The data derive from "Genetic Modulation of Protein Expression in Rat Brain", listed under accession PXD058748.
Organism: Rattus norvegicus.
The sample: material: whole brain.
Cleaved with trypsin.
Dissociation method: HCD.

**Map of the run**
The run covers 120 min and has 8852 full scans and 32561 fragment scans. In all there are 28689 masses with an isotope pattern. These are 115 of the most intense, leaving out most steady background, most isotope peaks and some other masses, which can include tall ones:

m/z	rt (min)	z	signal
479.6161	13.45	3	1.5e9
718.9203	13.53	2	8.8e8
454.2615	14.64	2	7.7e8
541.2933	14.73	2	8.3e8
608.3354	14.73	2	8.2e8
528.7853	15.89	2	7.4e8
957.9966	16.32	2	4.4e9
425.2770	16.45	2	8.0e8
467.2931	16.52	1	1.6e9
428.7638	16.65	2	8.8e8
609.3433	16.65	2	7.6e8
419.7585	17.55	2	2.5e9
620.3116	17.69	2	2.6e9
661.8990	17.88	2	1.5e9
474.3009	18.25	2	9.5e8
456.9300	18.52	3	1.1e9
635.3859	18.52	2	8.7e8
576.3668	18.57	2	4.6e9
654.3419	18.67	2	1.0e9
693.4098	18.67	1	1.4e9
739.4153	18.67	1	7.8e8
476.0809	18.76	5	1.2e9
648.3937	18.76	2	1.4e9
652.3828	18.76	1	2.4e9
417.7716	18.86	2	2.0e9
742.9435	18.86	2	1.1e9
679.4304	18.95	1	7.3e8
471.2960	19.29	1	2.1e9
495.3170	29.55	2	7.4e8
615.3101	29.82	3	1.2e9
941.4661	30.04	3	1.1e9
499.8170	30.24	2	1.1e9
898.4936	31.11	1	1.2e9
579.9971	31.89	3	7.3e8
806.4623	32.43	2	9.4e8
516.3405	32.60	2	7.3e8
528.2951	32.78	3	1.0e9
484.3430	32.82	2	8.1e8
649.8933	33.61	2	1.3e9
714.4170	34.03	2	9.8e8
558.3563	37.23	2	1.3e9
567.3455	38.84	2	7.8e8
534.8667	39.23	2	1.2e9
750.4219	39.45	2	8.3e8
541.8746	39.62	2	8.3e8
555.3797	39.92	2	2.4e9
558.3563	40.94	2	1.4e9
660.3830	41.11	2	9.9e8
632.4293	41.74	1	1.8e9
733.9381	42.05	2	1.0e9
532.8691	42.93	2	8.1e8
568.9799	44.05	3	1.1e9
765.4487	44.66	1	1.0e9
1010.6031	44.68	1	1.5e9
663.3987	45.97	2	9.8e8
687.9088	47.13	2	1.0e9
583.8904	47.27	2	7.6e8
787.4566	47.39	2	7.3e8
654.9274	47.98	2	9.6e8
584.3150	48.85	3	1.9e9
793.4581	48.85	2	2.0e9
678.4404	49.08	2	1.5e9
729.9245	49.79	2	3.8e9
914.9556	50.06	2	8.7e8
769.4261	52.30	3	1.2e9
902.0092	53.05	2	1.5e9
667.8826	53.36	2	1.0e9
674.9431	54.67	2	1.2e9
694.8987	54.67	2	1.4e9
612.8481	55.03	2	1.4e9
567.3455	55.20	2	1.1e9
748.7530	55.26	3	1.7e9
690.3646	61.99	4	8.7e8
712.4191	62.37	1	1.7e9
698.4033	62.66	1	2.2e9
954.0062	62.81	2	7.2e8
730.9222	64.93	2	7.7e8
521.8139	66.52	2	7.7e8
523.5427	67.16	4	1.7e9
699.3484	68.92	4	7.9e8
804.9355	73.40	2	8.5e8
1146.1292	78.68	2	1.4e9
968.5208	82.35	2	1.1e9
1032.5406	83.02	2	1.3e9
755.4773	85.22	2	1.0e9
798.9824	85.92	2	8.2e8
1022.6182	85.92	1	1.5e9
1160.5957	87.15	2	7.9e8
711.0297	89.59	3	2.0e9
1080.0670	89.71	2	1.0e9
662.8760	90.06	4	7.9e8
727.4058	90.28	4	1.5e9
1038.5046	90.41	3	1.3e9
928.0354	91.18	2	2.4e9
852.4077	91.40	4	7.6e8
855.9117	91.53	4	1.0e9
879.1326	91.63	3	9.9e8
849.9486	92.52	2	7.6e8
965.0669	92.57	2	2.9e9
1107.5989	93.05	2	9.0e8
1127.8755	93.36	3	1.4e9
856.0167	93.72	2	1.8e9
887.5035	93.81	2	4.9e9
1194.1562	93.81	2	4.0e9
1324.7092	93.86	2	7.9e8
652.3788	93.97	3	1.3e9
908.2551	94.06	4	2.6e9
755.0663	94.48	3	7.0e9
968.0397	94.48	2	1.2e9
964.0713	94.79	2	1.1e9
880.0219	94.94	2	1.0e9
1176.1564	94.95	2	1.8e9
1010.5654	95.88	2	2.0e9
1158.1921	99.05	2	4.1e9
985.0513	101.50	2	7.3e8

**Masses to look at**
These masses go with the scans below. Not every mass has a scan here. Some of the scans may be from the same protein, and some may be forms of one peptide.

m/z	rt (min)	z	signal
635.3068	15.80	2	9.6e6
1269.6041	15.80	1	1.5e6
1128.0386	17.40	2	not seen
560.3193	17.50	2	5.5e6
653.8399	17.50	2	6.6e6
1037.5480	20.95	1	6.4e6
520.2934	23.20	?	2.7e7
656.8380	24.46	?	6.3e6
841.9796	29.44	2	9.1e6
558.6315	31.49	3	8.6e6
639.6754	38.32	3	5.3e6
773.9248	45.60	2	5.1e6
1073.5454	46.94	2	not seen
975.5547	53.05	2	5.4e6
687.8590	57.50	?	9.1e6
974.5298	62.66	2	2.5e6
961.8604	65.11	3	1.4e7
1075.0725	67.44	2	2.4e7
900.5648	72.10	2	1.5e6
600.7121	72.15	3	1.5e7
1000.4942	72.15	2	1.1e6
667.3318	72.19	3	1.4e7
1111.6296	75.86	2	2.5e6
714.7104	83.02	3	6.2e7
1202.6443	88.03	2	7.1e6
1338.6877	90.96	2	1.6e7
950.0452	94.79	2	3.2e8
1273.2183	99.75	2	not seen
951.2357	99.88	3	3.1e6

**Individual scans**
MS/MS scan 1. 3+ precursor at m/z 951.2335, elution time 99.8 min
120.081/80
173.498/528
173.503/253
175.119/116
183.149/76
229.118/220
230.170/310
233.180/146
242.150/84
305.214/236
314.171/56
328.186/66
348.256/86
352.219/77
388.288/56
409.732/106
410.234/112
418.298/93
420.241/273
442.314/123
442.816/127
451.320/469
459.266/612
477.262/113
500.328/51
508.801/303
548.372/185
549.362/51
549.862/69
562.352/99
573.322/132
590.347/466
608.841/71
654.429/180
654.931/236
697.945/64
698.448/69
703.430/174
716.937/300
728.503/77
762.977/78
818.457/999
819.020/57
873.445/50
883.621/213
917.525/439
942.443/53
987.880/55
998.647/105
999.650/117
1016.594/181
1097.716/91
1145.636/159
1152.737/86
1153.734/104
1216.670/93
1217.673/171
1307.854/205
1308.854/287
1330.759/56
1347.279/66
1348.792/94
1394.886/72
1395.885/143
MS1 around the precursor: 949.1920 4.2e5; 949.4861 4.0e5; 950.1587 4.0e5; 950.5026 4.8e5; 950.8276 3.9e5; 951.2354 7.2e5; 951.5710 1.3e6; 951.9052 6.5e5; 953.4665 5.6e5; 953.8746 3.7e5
Annotated peaks:
y1	451.320
y2	883.621
y2(2+)	442.314
y3	998.647
y4	1097.716
y4(2+)	549.362
y6	1307.854
y6(2+)	654.429
y7	1394.886
y7(2+)	697.945
b1	420.241
b2	477.262
b3	590.347
b4	703.430
b5	818.457
b6	917.525
b7	1016.594
b8	1145.636
b9	1216.670
a3	562.352
internal LD	229.118
internal LQ	242.150
internal DVV	314.171
internal LDV	328.186
intact tag	305.214
y2(2+) isotope	442.816
y4(2+) isotope	549.862
y6(2+) isotope	654.931
y7(2+) isotope	698.448
y3 isotope	999.650
y6 isotope	1308.854
Rank 1: (tmtpro)-DGLLDVVEALQSPLVDK(tmtpro)K(tmtpro)
Reliability: 99%
Competing matches: none
From: Acyl-coenzyme A thioesterase 2, mitochondrial (Acot2, O55171)

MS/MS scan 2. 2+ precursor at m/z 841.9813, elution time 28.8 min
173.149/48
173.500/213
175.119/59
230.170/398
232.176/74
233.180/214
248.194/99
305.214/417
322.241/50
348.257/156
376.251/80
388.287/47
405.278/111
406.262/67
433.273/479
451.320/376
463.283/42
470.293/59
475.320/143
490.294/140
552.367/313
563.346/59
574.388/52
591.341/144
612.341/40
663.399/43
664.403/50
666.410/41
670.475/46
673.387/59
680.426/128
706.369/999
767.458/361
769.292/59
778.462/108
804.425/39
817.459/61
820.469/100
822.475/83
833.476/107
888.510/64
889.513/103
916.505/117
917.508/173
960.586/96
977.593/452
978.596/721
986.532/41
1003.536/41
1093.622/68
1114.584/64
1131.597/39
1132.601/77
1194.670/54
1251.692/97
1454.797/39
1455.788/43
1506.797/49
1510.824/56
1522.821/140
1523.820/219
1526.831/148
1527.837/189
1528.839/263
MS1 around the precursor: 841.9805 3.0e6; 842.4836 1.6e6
Annotated peaks:
y1	451.320
y2	552.367
y3	680.426
y4	767.458
y6	977.593
b1	433.273
b2	490.294
b3	591.341
b4	706.369
b6	916.505
b7	1003.536
b8	1131.597
y3-NH3	663.399
a1	405.278
a3	563.346
a6	888.510
prec-NH3(2+)	833.476
intact tag	305.214
Rank 1: (tmtpro)-QGTDPISQTK(tmtpro)
Reliability: 99%
Competing matches: none
From: Kinesin light chain 4 (Klc4, Q5PQM2)

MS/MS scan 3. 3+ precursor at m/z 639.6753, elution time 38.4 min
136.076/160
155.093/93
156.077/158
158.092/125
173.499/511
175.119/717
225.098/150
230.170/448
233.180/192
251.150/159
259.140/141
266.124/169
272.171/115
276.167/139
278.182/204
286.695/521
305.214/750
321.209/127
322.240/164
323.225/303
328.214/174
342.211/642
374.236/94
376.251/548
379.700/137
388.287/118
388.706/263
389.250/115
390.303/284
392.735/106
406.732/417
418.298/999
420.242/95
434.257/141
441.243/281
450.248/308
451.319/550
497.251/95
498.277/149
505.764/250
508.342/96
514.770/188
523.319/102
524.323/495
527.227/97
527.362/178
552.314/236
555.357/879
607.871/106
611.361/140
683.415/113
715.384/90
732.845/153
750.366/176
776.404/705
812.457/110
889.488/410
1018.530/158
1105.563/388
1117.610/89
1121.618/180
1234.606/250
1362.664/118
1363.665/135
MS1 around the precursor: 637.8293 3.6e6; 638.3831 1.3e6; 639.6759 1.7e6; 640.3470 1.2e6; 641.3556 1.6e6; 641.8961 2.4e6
Annotated peaks:
y1	175.119
y2	276.167
y3	389.250
y4	552.314
y6	776.404
y6(2+)	388.706
y7	889.488
y8	1018.530
y9	1105.563
y10	1234.606
y11	1362.664
y12(2+)	750.366
b1	418.298
b2	555.357
b2(2+)	278.182
b3	683.415
b3(2+)	342.211
b4	812.457
b4(2+)	406.732
b5(2+)	450.248
b6(2+)	514.770
y1-NH3	158.092
y2-NH3	259.140
y6-H2O(2+)	379.700
b5-H2O(2+)	441.243
b6-H2O(2+)	505.764
a1	390.303
a2	527.362
internal HS	225.098
internal LH	251.150
internal HQ	266.124
imm Y	136.076
intact tag	305.214
y11 isotope	1363.665
Rank 1: (tmtpro)-IHQESELHSYLTR
Reliability: 99%
Competing matches: none
From: E3 ubiquitin-protein ligase CHIP (Stub1, A6HD62)

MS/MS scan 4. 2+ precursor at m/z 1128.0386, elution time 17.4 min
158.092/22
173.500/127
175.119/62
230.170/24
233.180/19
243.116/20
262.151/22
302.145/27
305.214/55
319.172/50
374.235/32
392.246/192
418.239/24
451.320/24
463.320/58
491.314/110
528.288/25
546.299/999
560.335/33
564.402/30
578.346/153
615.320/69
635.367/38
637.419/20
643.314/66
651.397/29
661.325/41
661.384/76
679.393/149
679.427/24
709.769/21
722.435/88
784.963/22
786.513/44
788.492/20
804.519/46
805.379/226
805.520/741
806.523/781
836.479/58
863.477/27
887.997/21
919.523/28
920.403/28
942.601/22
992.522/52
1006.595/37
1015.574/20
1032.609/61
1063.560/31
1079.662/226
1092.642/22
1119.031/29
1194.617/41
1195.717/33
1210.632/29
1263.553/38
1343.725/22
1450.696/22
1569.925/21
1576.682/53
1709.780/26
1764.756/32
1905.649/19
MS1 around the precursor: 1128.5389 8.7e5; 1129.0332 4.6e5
Annotated peaks:
y1	175.119
y2	262.151
y3	319.172
y4	418.239
y6	546.299
y7	661.325
y9	805.379
y10	920.403
y14	1263.553
y17	1576.682
y19	1764.756
b1	392.246
b2	491.314
b3	578.346
b4	679.393
b6	863.477
b7	992.522
b8	1063.560
b12	1450.696
b15	1709.780
y1-NH3	158.092
y3-NH3	302.145
y6-H2O	528.288
y7-H2O	643.314
b3-H2O	560.335
b4-H2O	661.384
a2	463.320
a4	651.397
prec-H2O(2+)	1119.031
intact tag	305.214
Rank 1: (tmtpro)-SVSTPSEAGSQDSGDGAVGSR
Reliability: 99%
Competing matches: none
From: Cytoplasmic dynein 1 intermediate chain 2 (Dync1i2, Q62871)

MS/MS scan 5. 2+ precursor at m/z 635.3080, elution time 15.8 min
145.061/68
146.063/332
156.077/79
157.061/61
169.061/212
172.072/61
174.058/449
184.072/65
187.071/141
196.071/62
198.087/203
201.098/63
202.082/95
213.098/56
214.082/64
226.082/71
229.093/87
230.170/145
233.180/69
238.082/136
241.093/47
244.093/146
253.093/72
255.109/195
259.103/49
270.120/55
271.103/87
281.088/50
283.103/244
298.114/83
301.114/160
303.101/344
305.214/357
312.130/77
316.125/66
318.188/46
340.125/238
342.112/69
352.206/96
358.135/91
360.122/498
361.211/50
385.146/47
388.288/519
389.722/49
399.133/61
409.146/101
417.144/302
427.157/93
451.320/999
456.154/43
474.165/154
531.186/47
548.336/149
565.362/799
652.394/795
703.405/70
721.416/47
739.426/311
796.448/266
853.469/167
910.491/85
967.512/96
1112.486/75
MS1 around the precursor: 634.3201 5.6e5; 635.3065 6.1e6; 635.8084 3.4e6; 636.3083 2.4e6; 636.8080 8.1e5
Annotated peaks:
y1	451.320
y2	565.362
y3	652.394
y4	739.426
y5	796.448
y6	853.469
y7	910.491
y8	967.512
b1	174.058
b2	303.101
b3	360.122
b4	417.144
b5	474.165
b6	531.186
y2-NH3	548.336
y4-H2O	721.416
y5-H2O(2+)	389.722
b3-H2O	342.112
b4-H2O	399.133
b5-H2O	456.154
a1	146.063
internal GS	145.061
internal EG-H2O	169.061
internal GGG	172.072
internal SN-H2O	184.072
internal EG	187.071
internal SN	202.082
internal EGG-H2O	226.082
internal GGGG	229.093
internal EGG	244.093
internal GGGS	259.103
internal EGGG	301.114
intact tag	305.214
Rank 1: (ac)-MEGGGGSSNK(tmtpro)
Reliability: 99%
Competing matches: none
From: Mitochondrial import inner membrane translocase subunit Tim23 (Timm23, O35093)

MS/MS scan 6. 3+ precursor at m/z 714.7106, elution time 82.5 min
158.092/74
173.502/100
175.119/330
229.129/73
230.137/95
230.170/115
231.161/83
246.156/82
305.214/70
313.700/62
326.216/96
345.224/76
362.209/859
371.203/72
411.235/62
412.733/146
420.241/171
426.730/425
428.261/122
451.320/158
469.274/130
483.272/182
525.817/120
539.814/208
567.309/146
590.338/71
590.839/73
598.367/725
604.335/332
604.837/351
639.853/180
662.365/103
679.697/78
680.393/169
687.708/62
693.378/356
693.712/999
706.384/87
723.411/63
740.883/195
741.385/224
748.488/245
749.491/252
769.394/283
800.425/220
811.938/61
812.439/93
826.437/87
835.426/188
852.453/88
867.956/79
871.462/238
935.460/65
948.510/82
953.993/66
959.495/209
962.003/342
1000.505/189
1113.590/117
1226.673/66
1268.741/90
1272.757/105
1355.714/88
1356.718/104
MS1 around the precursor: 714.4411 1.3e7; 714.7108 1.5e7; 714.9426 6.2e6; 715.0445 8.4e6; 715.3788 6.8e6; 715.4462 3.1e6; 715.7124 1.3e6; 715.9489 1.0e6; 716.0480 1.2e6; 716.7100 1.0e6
Annotated peaks:
y1	175.119
y2	246.156
y3	345.224
y6	662.365
y9	935.460
b1(2+)	231.161
b3	723.411
b3(2+)	362.209
b4	852.453
b4(2+)	426.730
b5(2+)	483.272
b6(2+)	539.814
b7(2+)	604.335
b8(2+)	639.853
b10(2+)	740.883
b11(2+)	769.394
y1-NH3	158.092
y2-NH3	229.129
y4-CH4SO	428.261
y6-CH4SO	598.367
y8-CH4SO	800.425
y9-CH4SO	871.462
y10-CH4SO	1000.505
y11-CH4SO	1113.590
y12-CH4SO	1226.673
y13-CH4SO	1355.714
b3-NH3	706.384
b4-NH3	835.426
b5-NH3	948.510
prec-CH4SO(3+)	693.378
intact tag	305.214
b7(2+) isotope	604.837
b10(2+) isotope	741.385
y13-CH4SO isotope	1356.718
Rank 1: (tmtpro)-RFDEILEASDGIM(ox)VAR
Reliability: 99%
Competing matches: none
From: Pyruvate kinase PKM (Pkm, P11980)

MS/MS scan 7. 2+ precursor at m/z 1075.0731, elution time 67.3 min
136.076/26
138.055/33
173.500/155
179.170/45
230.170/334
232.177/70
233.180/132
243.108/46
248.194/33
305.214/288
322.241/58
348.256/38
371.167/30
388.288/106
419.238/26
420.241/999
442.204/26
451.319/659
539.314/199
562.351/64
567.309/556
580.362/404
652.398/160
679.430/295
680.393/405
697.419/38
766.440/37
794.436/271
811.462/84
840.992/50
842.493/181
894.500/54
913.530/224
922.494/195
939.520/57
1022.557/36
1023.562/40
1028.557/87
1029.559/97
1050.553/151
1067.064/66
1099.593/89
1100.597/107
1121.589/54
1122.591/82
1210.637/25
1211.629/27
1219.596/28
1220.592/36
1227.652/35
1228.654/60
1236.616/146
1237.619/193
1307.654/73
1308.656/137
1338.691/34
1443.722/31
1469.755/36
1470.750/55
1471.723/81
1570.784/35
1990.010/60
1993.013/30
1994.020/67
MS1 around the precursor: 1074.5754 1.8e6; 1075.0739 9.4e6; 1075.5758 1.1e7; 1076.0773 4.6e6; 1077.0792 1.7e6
Annotated peaks:
y1	451.319
y2	580.362
y3	679.430
y4	842.493
y5	913.530
y6	1028.557
y7	1099.593
y8	1227.652
y10	1469.755
b1	420.241
b2	567.309
b3	680.393
b4	794.436
b5	922.494
b6	1050.553
b7	1121.589
b8	1236.616
b9	1307.654
y2-H2O	562.351
y9-NH3	1338.691
b8-NH3	1219.596
a2	539.314
a3	652.398
a4	766.440
a5	894.500
a6	1022.557
internal NQ	243.108
internal NQQ	371.167
internal NQQA	442.204
imm Y	136.076
intact tag	305.214
a6 isotope	1023.562
y6 isotope	1029.559
y7 isotope	1100.597
b8-NH3 isotope	1220.592
b8 isotope	1237.619
y10 isotope	1470.750
Rank 1: (tmtpro)-DFINQQADAYVEK(tmtpro)
Reliability: 99%
Competing matches: none
From: Secretogranin-3 (Scg3, P47868)

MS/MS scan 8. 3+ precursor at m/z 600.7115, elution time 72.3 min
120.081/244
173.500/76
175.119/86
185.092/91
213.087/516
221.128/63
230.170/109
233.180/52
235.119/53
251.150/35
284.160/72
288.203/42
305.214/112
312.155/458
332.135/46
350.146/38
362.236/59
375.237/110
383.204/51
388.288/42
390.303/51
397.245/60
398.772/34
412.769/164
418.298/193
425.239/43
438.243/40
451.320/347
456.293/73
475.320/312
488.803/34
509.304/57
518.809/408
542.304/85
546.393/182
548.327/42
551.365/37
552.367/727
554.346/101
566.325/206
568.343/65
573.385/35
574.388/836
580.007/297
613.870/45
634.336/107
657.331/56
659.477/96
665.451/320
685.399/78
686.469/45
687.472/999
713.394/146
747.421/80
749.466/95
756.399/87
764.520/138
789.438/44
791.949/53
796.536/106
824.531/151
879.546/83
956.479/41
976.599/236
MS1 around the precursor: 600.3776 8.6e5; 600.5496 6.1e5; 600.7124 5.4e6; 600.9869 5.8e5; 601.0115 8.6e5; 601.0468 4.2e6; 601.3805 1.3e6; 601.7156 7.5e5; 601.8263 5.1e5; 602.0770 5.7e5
Annotated peaks:
y1	451.320
y2	552.367
y3	665.451
y4	764.520
y5	879.546
y6	976.599
y6(2+)	488.803
y8(2+)	613.870
b1	418.298
b2	475.320
b3	574.388
b4	687.472
b5	824.531
b5(2+)	412.769
b7(2+)	518.809
b8(2+)	568.343
y7-H2O(2+)	548.327
a1	390.303
a3	546.393
a4	659.477
a5	796.536
internal PD-CO	185.092
internal PD	213.087
internal HP	235.119
internal LH	251.150
internal PDV	312.155
internal HPD	350.146
internal PDVI	425.239
intact tag	305.214
Rank 1: (tmtpro)-LGVLHPDVITK(tmtpro)
Reliability: 99%
Competing matches: none
From: Phenylalanine--tRNA ligase beta subunit (Farsb, Q68FT7)

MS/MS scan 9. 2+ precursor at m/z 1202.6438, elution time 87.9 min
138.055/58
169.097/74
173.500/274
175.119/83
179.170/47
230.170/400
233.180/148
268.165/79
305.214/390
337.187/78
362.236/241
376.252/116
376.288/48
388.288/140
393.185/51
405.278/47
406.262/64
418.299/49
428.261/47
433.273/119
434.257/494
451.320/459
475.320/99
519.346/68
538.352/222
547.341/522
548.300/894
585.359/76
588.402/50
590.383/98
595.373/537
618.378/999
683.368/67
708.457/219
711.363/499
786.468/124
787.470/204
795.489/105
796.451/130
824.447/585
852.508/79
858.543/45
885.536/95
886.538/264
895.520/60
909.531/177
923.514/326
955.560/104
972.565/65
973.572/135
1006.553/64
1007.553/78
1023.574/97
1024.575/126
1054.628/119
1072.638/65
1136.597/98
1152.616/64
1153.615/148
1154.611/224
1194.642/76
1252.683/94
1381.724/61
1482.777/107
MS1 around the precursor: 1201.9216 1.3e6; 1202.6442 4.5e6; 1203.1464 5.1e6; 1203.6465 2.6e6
Annotated peaks:
y1	451.320
y2	538.352
y3	595.373
y4	708.457
y5	795.489
y6	852.508
y7	909.531
y8	1023.574
y9	1152.616
b1	362.236
b2	433.273
b3	548.300
b4	711.363
b5	824.447
b6	923.514
b8	1153.615
b9	1252.683
b10	1381.724
b7-H2O	1006.553
a2	405.278
a4	683.368
a5	796.451
a6	895.520
intact tag	305.214
b7-H2O isotope	1007.553
Rank 1: (tmtpro)-GADYLVTEVENGGSLGSK(tmtpro)
Reliability: 99%
Competing matches: none
From: Pyruvate kinase PKM (Pkm, P11980)

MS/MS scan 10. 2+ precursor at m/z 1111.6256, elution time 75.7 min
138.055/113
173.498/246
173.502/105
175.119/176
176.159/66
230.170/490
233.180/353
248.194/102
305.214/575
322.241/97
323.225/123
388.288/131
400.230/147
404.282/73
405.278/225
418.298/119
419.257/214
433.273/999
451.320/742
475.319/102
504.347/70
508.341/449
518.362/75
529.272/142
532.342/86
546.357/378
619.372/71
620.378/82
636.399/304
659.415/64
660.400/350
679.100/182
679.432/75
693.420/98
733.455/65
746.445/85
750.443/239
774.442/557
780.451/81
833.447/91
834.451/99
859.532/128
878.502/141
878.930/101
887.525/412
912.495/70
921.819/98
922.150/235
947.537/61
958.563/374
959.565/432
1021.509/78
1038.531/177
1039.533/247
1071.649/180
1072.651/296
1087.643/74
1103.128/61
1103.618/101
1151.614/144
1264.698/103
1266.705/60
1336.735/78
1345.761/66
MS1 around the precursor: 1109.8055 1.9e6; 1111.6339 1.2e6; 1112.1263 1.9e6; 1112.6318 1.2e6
Annotated peaks:
y1	451.320
y2	508.341
y3	636.399
y4	750.443
y5	878.502
y6	1038.531
y7	1151.614
y8	1264.698
b1	433.273
b2	546.357
b3	660.400
b4	774.442
b5	887.525
b6	958.563
b7	1071.649
y3-NH3	619.372
y6-NH3	1021.509
a1	405.278
a2	518.362
a4	746.445
a5	859.532
prec-NH3(2+)	1103.128
intact tag	305.214
b6 isotope	959.565
Rank 1: (tmtpro)-QLNNLALLC(cam)QNQGK(tmtpro)
Reliability: 99%
Competing matches: none
From: Kinesin light chain 4 (Klc4, Q5PQM2) (or a close relative)

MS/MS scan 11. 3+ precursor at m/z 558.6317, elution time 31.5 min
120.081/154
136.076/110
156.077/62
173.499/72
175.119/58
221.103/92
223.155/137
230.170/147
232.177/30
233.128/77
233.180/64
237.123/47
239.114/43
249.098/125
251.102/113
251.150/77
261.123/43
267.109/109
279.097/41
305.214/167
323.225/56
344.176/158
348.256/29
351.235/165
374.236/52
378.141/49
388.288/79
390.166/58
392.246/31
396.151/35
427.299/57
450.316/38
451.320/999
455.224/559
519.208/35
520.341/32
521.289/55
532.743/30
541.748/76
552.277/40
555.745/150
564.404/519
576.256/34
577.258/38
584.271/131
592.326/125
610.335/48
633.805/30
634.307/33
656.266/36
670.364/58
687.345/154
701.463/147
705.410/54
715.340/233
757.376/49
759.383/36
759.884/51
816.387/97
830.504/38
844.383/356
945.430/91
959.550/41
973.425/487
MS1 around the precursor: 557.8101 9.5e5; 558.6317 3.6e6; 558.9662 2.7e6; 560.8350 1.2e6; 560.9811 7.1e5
Annotated peaks:
y1	175.119
y6	670.364
b1	392.246
b2	521.289
b3	592.326
b4	705.410
intact tag	305.214
Rank 1: (tmtpro)-SEALNNAISHTGR
Reliability: 90%
Competing matches: none
From: Sorting nexin (Snx33, A6J4R8)

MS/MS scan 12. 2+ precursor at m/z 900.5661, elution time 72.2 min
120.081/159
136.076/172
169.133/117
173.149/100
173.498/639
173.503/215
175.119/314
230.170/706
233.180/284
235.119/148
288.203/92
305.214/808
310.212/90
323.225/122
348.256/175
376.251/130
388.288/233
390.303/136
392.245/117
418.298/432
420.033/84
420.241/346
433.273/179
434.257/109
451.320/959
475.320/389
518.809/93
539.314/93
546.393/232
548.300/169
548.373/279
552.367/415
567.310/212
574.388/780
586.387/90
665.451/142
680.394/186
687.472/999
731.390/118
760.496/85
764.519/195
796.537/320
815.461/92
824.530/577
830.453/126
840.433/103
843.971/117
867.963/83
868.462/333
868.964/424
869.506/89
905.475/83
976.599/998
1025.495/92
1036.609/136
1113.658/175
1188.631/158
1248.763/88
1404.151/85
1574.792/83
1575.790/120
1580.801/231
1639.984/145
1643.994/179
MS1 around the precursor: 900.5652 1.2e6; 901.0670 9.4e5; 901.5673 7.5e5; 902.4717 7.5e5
The same neutral mass as scan 8, in a different charge state and at about the same time. Shared peaks include scan 8's b4, b5, b7(2+), y1, y2, y3, y4 and y6.
Annotated peaks:
y1	451.320
y2	552.367
y3	665.451
y4	764.519
y6	976.599
y7	1113.658
b1	418.298
b2	475.320
b3	574.388
b4	687.472
b5	824.530
b7	1036.609
b7(2+)	518.809
b9	1248.763
a1	390.303
a3	546.393
a5	796.537
internal HP	235.119
intact tag	305.214
Rank 1: (tmtpro)-LGVLHPDVITK(tmtpro)
Reliability: 99%
Competing matches: none
From: Phenylalanine--tRNA ligase beta subunit (Farsb, Q68FT7)

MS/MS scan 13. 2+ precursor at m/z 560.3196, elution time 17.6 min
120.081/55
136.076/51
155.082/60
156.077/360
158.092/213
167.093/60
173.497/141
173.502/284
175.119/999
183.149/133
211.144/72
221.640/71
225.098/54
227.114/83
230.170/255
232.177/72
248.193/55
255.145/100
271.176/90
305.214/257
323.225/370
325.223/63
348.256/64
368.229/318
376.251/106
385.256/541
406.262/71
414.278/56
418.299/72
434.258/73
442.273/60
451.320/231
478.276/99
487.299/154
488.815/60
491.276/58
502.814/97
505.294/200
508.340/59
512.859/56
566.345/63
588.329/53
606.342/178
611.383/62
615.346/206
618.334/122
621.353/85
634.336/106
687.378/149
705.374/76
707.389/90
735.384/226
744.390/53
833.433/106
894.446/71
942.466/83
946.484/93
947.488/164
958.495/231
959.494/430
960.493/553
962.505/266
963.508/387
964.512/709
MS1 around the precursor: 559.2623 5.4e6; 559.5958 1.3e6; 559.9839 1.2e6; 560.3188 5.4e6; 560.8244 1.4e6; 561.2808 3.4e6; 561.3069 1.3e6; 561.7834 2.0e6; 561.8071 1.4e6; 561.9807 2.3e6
Annotated peaks:
y1	175.119
y3	385.256
y5	615.346
y6	744.390
b1	376.251
b2	505.294
b3	606.342
b4	735.384
y1-NH3	158.092
y2-NH3	271.176
y3-NH3	368.229
b3-H2O	588.329
a1	348.256
a4	707.389
intact tag	305.214
Rank 1: (tmtpro)-AETEPLR
Reliability: 95%
Competing matches: none
From: Glutamate-rich 5 (Erich5, F1M6T7)

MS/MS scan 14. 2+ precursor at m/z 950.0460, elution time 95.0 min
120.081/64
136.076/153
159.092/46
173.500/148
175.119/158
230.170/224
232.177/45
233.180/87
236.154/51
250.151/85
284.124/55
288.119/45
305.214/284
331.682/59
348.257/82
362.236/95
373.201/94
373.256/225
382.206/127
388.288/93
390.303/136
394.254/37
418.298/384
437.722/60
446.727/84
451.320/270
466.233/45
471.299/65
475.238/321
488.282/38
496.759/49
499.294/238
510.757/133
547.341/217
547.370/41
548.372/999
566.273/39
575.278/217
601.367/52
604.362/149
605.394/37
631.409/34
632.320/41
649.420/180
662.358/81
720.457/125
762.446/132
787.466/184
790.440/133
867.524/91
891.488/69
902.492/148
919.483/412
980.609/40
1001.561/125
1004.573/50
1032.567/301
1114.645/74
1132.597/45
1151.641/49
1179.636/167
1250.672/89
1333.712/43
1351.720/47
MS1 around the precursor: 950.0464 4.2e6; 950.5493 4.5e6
Annotated peaks:
y1	451.320
y2	548.372
y3	649.420
y4	720.457
y5	867.524
y6	980.609
b1	418.298
b2	547.341
b3	604.362
b4	790.440
b5	919.483
b6	1032.567
b7	1179.636
b8	1250.672
b9	1351.720
y3-H2O	631.409
b9-H2O	1333.712
a1	390.303
a4	762.446
a5	891.488
a6	1004.573
a7	1151.641
imm F	120.081
imm W	159.092
intact tag	305.214
Rank 1: (tmtpro)-LEGWELFATPK(tmtpro)
Reliability: 99%
Competing matches: none
From: NADH dehydrogenase [ubiquinone] 1 alpha subcomplex subunit 11 (Ndufa11, Q80W89)

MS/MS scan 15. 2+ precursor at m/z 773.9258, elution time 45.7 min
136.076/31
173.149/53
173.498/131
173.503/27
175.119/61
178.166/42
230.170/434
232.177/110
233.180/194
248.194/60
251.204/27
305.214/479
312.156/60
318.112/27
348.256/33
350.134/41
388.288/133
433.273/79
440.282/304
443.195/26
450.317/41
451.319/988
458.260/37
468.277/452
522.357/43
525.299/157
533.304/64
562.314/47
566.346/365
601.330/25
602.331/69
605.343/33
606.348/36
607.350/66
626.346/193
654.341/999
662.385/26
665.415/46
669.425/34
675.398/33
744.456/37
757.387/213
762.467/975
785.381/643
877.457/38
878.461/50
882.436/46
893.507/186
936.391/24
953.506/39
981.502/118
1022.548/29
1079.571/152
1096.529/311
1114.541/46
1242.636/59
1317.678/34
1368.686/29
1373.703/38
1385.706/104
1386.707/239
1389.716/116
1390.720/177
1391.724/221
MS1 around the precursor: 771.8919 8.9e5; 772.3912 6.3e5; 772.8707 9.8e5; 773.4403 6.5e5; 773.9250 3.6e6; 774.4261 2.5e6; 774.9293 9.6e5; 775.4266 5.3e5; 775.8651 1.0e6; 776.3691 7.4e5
Annotated peaks:
y1	451.319
y2	566.346
y3	665.415
y4	762.467
y5	893.507
y6	1022.548
y7	1079.571
b1	468.277
b2	525.299
b3	654.341
b4	785.381
b5	882.436
b6	981.502
b7	1096.529
y4-H2O	744.456
a1	440.282
a3	626.346
a4	757.387
a6	953.506
internal PVD	312.156
internal GEM	318.112
internal MPVD	443.195
imm Y	136.076
intact tag	305.214
Rank 1: (tmtpro)-YGEMPVDK(tmtpro)
Reliability: 99%
Competing matches: none
From: Scaffold protein ILK (Ilk, Q99J82)

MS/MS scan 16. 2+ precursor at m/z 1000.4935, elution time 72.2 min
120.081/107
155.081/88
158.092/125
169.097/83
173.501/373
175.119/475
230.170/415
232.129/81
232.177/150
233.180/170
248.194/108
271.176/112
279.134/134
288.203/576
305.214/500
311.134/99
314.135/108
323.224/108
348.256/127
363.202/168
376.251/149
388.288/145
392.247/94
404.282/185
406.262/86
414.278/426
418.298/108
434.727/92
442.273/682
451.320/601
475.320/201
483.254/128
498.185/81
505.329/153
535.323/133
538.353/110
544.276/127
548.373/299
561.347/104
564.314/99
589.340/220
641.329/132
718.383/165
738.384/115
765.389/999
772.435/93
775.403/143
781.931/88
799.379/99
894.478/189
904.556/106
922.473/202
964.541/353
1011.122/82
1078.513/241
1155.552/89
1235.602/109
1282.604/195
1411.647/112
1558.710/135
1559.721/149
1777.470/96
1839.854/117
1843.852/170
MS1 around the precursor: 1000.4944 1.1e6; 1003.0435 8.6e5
Annotated peaks:
y1	175.119
y2	288.203
y4	564.314
y6	765.389
y9	1078.513
y11	1282.604
y12	1411.647
y13	1558.710
b1	442.273
b2	589.340
b3	718.383
b4	775.403
b5	922.473
b8	1235.602
y1-NH3	158.092
y2-NH3	271.176
a1	414.278
a2	561.347
a5	894.478
internal PTD	314.135
imm F	120.081
intact tag	305.214
y13 isotope	1559.721
Rank 1: (tmtpro)-HFEGFPTDSNFELR
Reliability: 99%
Competing matches: none
From: Prostaglandin reductase 1 (Ptgr1, P97584)

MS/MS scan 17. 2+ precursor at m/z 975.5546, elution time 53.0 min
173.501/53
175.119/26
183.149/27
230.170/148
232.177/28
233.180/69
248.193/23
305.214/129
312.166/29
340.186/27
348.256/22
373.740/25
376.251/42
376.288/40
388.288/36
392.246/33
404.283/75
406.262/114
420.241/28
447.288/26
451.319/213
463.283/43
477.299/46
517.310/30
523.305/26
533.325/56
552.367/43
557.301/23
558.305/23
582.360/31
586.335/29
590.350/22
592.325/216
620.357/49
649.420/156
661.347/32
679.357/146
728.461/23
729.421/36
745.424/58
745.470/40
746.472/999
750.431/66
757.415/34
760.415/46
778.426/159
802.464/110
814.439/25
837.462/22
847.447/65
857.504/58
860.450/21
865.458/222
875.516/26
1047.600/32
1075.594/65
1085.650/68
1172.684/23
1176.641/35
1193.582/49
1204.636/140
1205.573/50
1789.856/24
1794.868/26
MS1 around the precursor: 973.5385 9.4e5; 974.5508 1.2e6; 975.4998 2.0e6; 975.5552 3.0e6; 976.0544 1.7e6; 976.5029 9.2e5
Annotated peaks:
y1	451.319
y2	552.367
y3	649.420
y4	746.472
y5	875.516
y7	1085.650
y8	1172.684
b1	406.262
b2	477.299
b3	592.325
b4	679.357
b5	778.426
b6	865.458
b8	1075.594
b9	1204.636
y4-H2O	728.461
y5-H2O	857.504
b4-H2O	661.347
b5-H2O	760.415
b6-H2O	847.447
a5	750.431
a6	837.462
a8	1047.600
a9	1176.641
internal PLE	340.186
intact tag	305.214
Rank 1: (tmtpro)-TADSVSPLEPPTK(tmtpro)
Reliability: 99%
Competing matches: none
From: Synergin gamma (Synrg, Q9JKC9)

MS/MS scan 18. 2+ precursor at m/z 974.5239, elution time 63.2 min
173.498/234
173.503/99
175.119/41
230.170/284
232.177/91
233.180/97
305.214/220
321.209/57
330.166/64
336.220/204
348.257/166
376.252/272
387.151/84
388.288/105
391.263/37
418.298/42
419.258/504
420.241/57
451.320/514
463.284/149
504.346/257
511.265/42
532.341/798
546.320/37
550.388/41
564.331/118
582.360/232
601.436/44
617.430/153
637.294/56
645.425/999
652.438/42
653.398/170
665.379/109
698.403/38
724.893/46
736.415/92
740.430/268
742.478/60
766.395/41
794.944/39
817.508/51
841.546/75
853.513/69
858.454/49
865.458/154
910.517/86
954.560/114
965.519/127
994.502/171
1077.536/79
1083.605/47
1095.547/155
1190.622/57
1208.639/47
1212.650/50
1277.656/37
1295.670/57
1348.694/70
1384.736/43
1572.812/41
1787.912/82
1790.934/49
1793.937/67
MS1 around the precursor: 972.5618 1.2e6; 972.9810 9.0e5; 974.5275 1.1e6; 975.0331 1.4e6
Annotated peaks:
y1	451.320
y2	582.360
y3	653.398
y4	740.430
y5	853.513
y6	954.560
y7	1083.605
y8	1212.650
y10	1384.736
y12	1572.812
b1	376.252
b2	463.284
b3	564.331
b4	665.379
b5	736.415
b6	865.458
b7	994.502
b8	1095.547
b9	1208.639
b10	1295.670
b3-H2O	546.320
b8-H2O	1077.536
b9-H2O	1190.622
b10-H2O	1277.656
b11-H2O	1348.694
a1	348.257
prec-H2O(2+)	965.519
intact tag	305.214
Rank 1: (tmtpro)-ASTTAEETISAMK(tmtpro)
Reliability: 90%
Competing matches: none
From: ABC-type oligopeptide transporter ABCB9 (Abcb9, Q9QYJ4)

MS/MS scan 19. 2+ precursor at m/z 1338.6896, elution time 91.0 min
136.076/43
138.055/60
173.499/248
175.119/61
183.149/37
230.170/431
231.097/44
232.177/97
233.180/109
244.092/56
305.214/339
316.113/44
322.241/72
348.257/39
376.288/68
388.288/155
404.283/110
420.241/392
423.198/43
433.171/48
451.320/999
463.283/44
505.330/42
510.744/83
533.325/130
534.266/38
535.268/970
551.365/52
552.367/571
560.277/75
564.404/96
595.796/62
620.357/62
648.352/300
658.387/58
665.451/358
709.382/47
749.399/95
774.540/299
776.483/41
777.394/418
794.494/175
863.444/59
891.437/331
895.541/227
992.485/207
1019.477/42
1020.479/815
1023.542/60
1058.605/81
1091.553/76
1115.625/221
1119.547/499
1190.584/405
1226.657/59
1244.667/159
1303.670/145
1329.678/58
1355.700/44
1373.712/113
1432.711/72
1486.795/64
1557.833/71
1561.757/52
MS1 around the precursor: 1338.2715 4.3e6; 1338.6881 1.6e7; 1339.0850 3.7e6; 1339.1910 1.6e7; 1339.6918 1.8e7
Annotated peaks:
y1	451.320
y2	552.367
y3	665.451
y4	794.494
y5	895.541
y6	1058.605
y7	1115.625
y8	1244.667
y9	1373.712
y10	1486.795
y11	1557.833
b1	420.241
b2	535.268
b3	648.352
b4	777.394
b5	891.437
b6	1020.479
b7	1119.547
b8	1190.584
b9	1303.670
b10	1432.711
b11	1561.757
y4-H2O	776.483
y8-H2O	1226.657
y9-H2O	1355.700
a3	620.357
a4	749.399
a5	863.444
a6	992.485
a7	1091.553
prec-H2O(2+)	1329.678
internal TE	231.097
internal EN	244.092
internal EEG	316.113
imm Y	136.076
intact tag	305.214
Rank 1: (tmtpro)-DDLENEVALEEGYTELTK(tmtpro)
Reliability: 99%
Competing matches: none
From: Proenkephalin-B (Pdyn, A6HQ68)

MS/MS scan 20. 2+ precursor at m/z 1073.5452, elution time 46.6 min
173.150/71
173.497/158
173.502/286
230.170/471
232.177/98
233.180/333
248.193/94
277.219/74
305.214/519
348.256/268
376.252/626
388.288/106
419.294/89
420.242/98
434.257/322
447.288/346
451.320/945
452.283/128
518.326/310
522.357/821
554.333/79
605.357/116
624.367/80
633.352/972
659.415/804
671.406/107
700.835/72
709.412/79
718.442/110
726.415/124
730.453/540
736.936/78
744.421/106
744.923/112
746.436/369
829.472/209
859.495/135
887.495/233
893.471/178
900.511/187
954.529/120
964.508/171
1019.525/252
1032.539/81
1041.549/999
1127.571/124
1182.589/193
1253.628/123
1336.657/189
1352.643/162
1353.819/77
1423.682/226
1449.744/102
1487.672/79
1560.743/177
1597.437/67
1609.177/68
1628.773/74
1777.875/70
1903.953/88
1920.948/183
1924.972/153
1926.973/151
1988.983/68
Annotated peaks:
y1	451.320
y2	522.357
y3	659.415
y4	730.453
y5	859.495
y6	1019.525
y7	1182.589
y8	1253.628
y9(2+)	700.835
y11	1628.773
b1	376.252
b2	447.288
b3	518.326
b4	633.352
b5	746.436
b6	893.471
b7	964.508
b8	1127.571
b11	1487.672
y9-CH4SO	1336.657
y10-CH4SO	1449.744
b6-CH4SO	829.472
b7-CH4SO	900.511
b10-CH4SO	1352.643
b11-CH4SO	1423.682
b12-CH4SO	1560.743
a1	348.256
a2	419.294
a4	605.357
a5	718.442
prec-CH4SO(2+)	1041.549
intact tag	305.214
Rank 1: (tmtpro)-AAADLM(ox)AYC(cam)EAHAK(tmtpro)
Reliability: 99%
Competing matches: none
From: Guanine nucleotide-binding protein subunit gamma (A0A9X9ZA26)

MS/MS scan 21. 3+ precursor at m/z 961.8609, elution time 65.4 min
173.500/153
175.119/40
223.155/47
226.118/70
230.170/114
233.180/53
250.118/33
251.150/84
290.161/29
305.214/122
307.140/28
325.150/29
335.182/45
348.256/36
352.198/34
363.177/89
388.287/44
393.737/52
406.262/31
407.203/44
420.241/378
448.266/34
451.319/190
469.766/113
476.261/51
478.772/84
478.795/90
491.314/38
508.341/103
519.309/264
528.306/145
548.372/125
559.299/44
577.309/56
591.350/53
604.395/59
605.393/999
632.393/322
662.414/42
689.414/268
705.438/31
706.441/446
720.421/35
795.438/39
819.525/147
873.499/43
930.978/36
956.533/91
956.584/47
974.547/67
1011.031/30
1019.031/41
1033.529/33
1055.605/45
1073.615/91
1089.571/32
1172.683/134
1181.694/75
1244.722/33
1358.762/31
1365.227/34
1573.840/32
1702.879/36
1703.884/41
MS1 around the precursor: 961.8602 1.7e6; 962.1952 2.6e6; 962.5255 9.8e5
Annotated peaks:
y1	451.319
y2	508.341
y3	605.393
y4	706.441
y5	819.525
y6	956.584
y6(2+)	478.795
y8	1181.694
y8(2+)	591.350
b1	420.241
b2	519.309
b3	632.393
b4	689.414
b6	873.499
b7	974.547
b8	1073.615
b9	1172.683
b13	1573.840
b14	1702.879
b18(2+)	1089.571
b7-H2O	956.533
b8-H2O	1055.605
a2	491.314
a3	604.395
internal HL-CO	223.155
internal PQ	226.118
internal HL	251.150
internal HLT	352.198
internal PQH	363.177
internal PQHL	476.261
internal PQHLT	577.309
intact tag	305.214
b14 isotope	1703.884
Rank 1: (tmtpro)-DVLGPSTVVANSEEPQHLTPGK(tmtpro)
Reliability: 99%
Competing matches: none
From: Oxysterol-binding protein (Osbpl8, A0A0G2JXN8)

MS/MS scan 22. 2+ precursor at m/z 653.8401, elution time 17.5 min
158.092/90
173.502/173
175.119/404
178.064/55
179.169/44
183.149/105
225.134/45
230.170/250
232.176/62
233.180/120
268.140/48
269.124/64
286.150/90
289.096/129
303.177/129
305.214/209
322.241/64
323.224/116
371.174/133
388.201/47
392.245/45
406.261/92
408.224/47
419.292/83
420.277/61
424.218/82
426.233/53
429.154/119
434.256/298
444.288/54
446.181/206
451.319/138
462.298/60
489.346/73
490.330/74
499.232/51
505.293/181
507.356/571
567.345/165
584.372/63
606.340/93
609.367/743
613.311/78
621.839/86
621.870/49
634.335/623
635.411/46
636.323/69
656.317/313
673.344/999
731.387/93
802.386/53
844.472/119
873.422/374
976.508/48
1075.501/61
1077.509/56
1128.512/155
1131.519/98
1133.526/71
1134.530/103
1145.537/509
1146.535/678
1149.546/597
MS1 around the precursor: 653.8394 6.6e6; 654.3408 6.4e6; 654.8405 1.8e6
Annotated peaks:
y1	175.119
y2	303.177
y5	673.344
y6	802.386
y7	873.422
b1	434.256
b2	505.293
b3	634.335
b4	731.387
b5	844.472
y1-NH3	158.092
y2-NH3	286.150
y3-NH3	446.181
y5-NH3	656.317
a1	406.261
a3	606.340
internal PLC(cam)	371.174
internal PLC(cam)Q	499.232
intact tag	305.214
Rank 1: (tmtpro)-EAEPLC(cam)QR
Reliability: 99%
Competing matches: none
From: Kinesin light chain 4 (Klc4, Q5PQM2) (or a close relative)

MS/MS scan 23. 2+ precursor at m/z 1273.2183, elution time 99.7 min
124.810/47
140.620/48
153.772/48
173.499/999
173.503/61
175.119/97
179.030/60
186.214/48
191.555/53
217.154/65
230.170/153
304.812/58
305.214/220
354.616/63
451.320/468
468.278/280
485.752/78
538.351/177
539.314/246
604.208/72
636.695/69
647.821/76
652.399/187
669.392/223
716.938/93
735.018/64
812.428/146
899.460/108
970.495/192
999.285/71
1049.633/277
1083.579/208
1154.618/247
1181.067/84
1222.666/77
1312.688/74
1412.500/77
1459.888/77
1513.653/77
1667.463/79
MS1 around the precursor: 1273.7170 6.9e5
Annotated peaks:
y1	451.320
y2	538.351
y3	669.392
y7	1049.633
b1	468.278
b2	539.314
b3	652.399
b4	812.428
b5	899.460
b6	970.495
b7	1083.579
b8	1154.618
b10	1312.688
intact tag	305.214
Rank 1: (tmtpro)-YAIC(cam)SALAASALPALVMSK(tmtpro)
Reliability: 99%
Competing matches: none
From: Large ribosomal subunit protein uL4 (Rpl4, P50878)

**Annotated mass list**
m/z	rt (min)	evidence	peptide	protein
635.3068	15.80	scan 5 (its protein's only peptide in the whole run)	(ac)-MEGGGGSSNK(tmtpro)	Timm23 (rests on one peptide)
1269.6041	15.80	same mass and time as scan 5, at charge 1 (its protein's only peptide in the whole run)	(ac)-MEGGGGSSNK(tmtpro)	Timm23 (rests on one peptide)
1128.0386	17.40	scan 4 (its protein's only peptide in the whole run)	(tmtpro)-SVSTPSEAGSQDSGDGAVGSR	Dync1i2 (rests on one peptide)
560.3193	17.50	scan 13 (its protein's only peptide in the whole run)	(tmtpro)-AETEPLR	Erich5 (rests on one peptide)
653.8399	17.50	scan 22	(tmtpro)-EAEPLC(cam)QR	Klc4 (or a close relative)
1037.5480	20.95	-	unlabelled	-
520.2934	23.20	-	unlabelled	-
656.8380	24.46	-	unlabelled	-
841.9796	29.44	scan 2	(tmtpro)-QGTDPISQTK(tmtpro)	Klc4
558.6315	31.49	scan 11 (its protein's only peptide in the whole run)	(tmtpro)-SEALNNAISHTGR	Snx33 (rests on one peptide)
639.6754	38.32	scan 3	(tmtpro)-IHQESELHSYLTR	Stub1
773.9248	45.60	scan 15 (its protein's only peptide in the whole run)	(tmtpro)-YGEMPVDK(tmtpro)	Ilk (rests on one peptide)
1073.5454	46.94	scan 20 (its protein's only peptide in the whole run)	(tmtpro)-AAADLM(ox)AYC(cam)EAHAK(tmtpro)	Guanine nucleotide-binding protein subunit gamma (A0A9X9ZA26) (rests on one peptide)
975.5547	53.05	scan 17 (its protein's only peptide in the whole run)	(tmtpro)-TADSVSPLEPPTK(tmtpro)	Synrg (rests on one peptide)
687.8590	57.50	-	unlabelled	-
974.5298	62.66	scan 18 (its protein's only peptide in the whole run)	(tmtpro)-ASTTAEETISAMK(tmtpro)	Abcb9 (rests on one peptide)
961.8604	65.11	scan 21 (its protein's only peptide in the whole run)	(tmtpro)-DVLGPSTVVANSEEPQHLTPGK(tmtpro)	Osbpl8 (rests on one peptide)
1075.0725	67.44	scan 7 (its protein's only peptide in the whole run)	(tmtpro)-DFINQQADAYVEK(tmtpro)	Scg3 (rests on one peptide)
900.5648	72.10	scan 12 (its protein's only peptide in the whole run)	(tmtpro)-LGVLHPDVITK(tmtpro)	Farsb (rests on one peptide)
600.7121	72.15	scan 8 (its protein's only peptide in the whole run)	(tmtpro)-LGVLHPDVITK(tmtpro)	Farsb (rests on one peptide)
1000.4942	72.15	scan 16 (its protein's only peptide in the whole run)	(tmtpro)-HFEGFPTDSNFELR	Ptgr1 (rests on one peptide)
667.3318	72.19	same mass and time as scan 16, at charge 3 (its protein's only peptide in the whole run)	(tmtpro)-HFEGFPTDSNFELR	Ptgr1 (rests on one peptide)
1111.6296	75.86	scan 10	(tmtpro)-QLNNLALLC(cam)QNQGK(tmtpro)	Klc4 (or a close relative)
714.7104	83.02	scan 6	(tmtpro)-RFDEILEASDGIM(ox)VAR	Pkm
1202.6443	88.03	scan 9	(tmtpro)-GADYLVTEVENGGSLGSK(tmtpro)	Pkm
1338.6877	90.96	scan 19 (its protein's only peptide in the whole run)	(tmtpro)-DDLENEVALEEGYTELTK(tmtpro)	Pdyn (rests on one peptide)
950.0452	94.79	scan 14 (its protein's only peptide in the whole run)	(tmtpro)-LEGWELFATPK(tmtpro)	Ndufa11 (rests on one peptide)
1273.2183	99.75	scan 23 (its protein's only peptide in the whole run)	(tmtpro)-YAIC(cam)SALAASALPALVMSK(tmtpro)	Rpl4 (rests on one peptide)
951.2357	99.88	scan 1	(tmtpro)-DGLLDVVEALQSPLVDK(tmtpro)K(tmtpro)	Acot2

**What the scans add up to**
- Scans 2, 10 and 22: 3 peptides of Kinesin light chain 4 (Klc4, Q5PQM2). These scans cover residues 313-320, 339-352 and 496-505 of its 619 residues. 2 of the peptides could also come from a close relative.
- Scans 6 and 9: 2 peptides of Pyruvate kinase PKM (Pkm, P11980). These scans cover residues 189-206 and 279-294 of its 531 residues.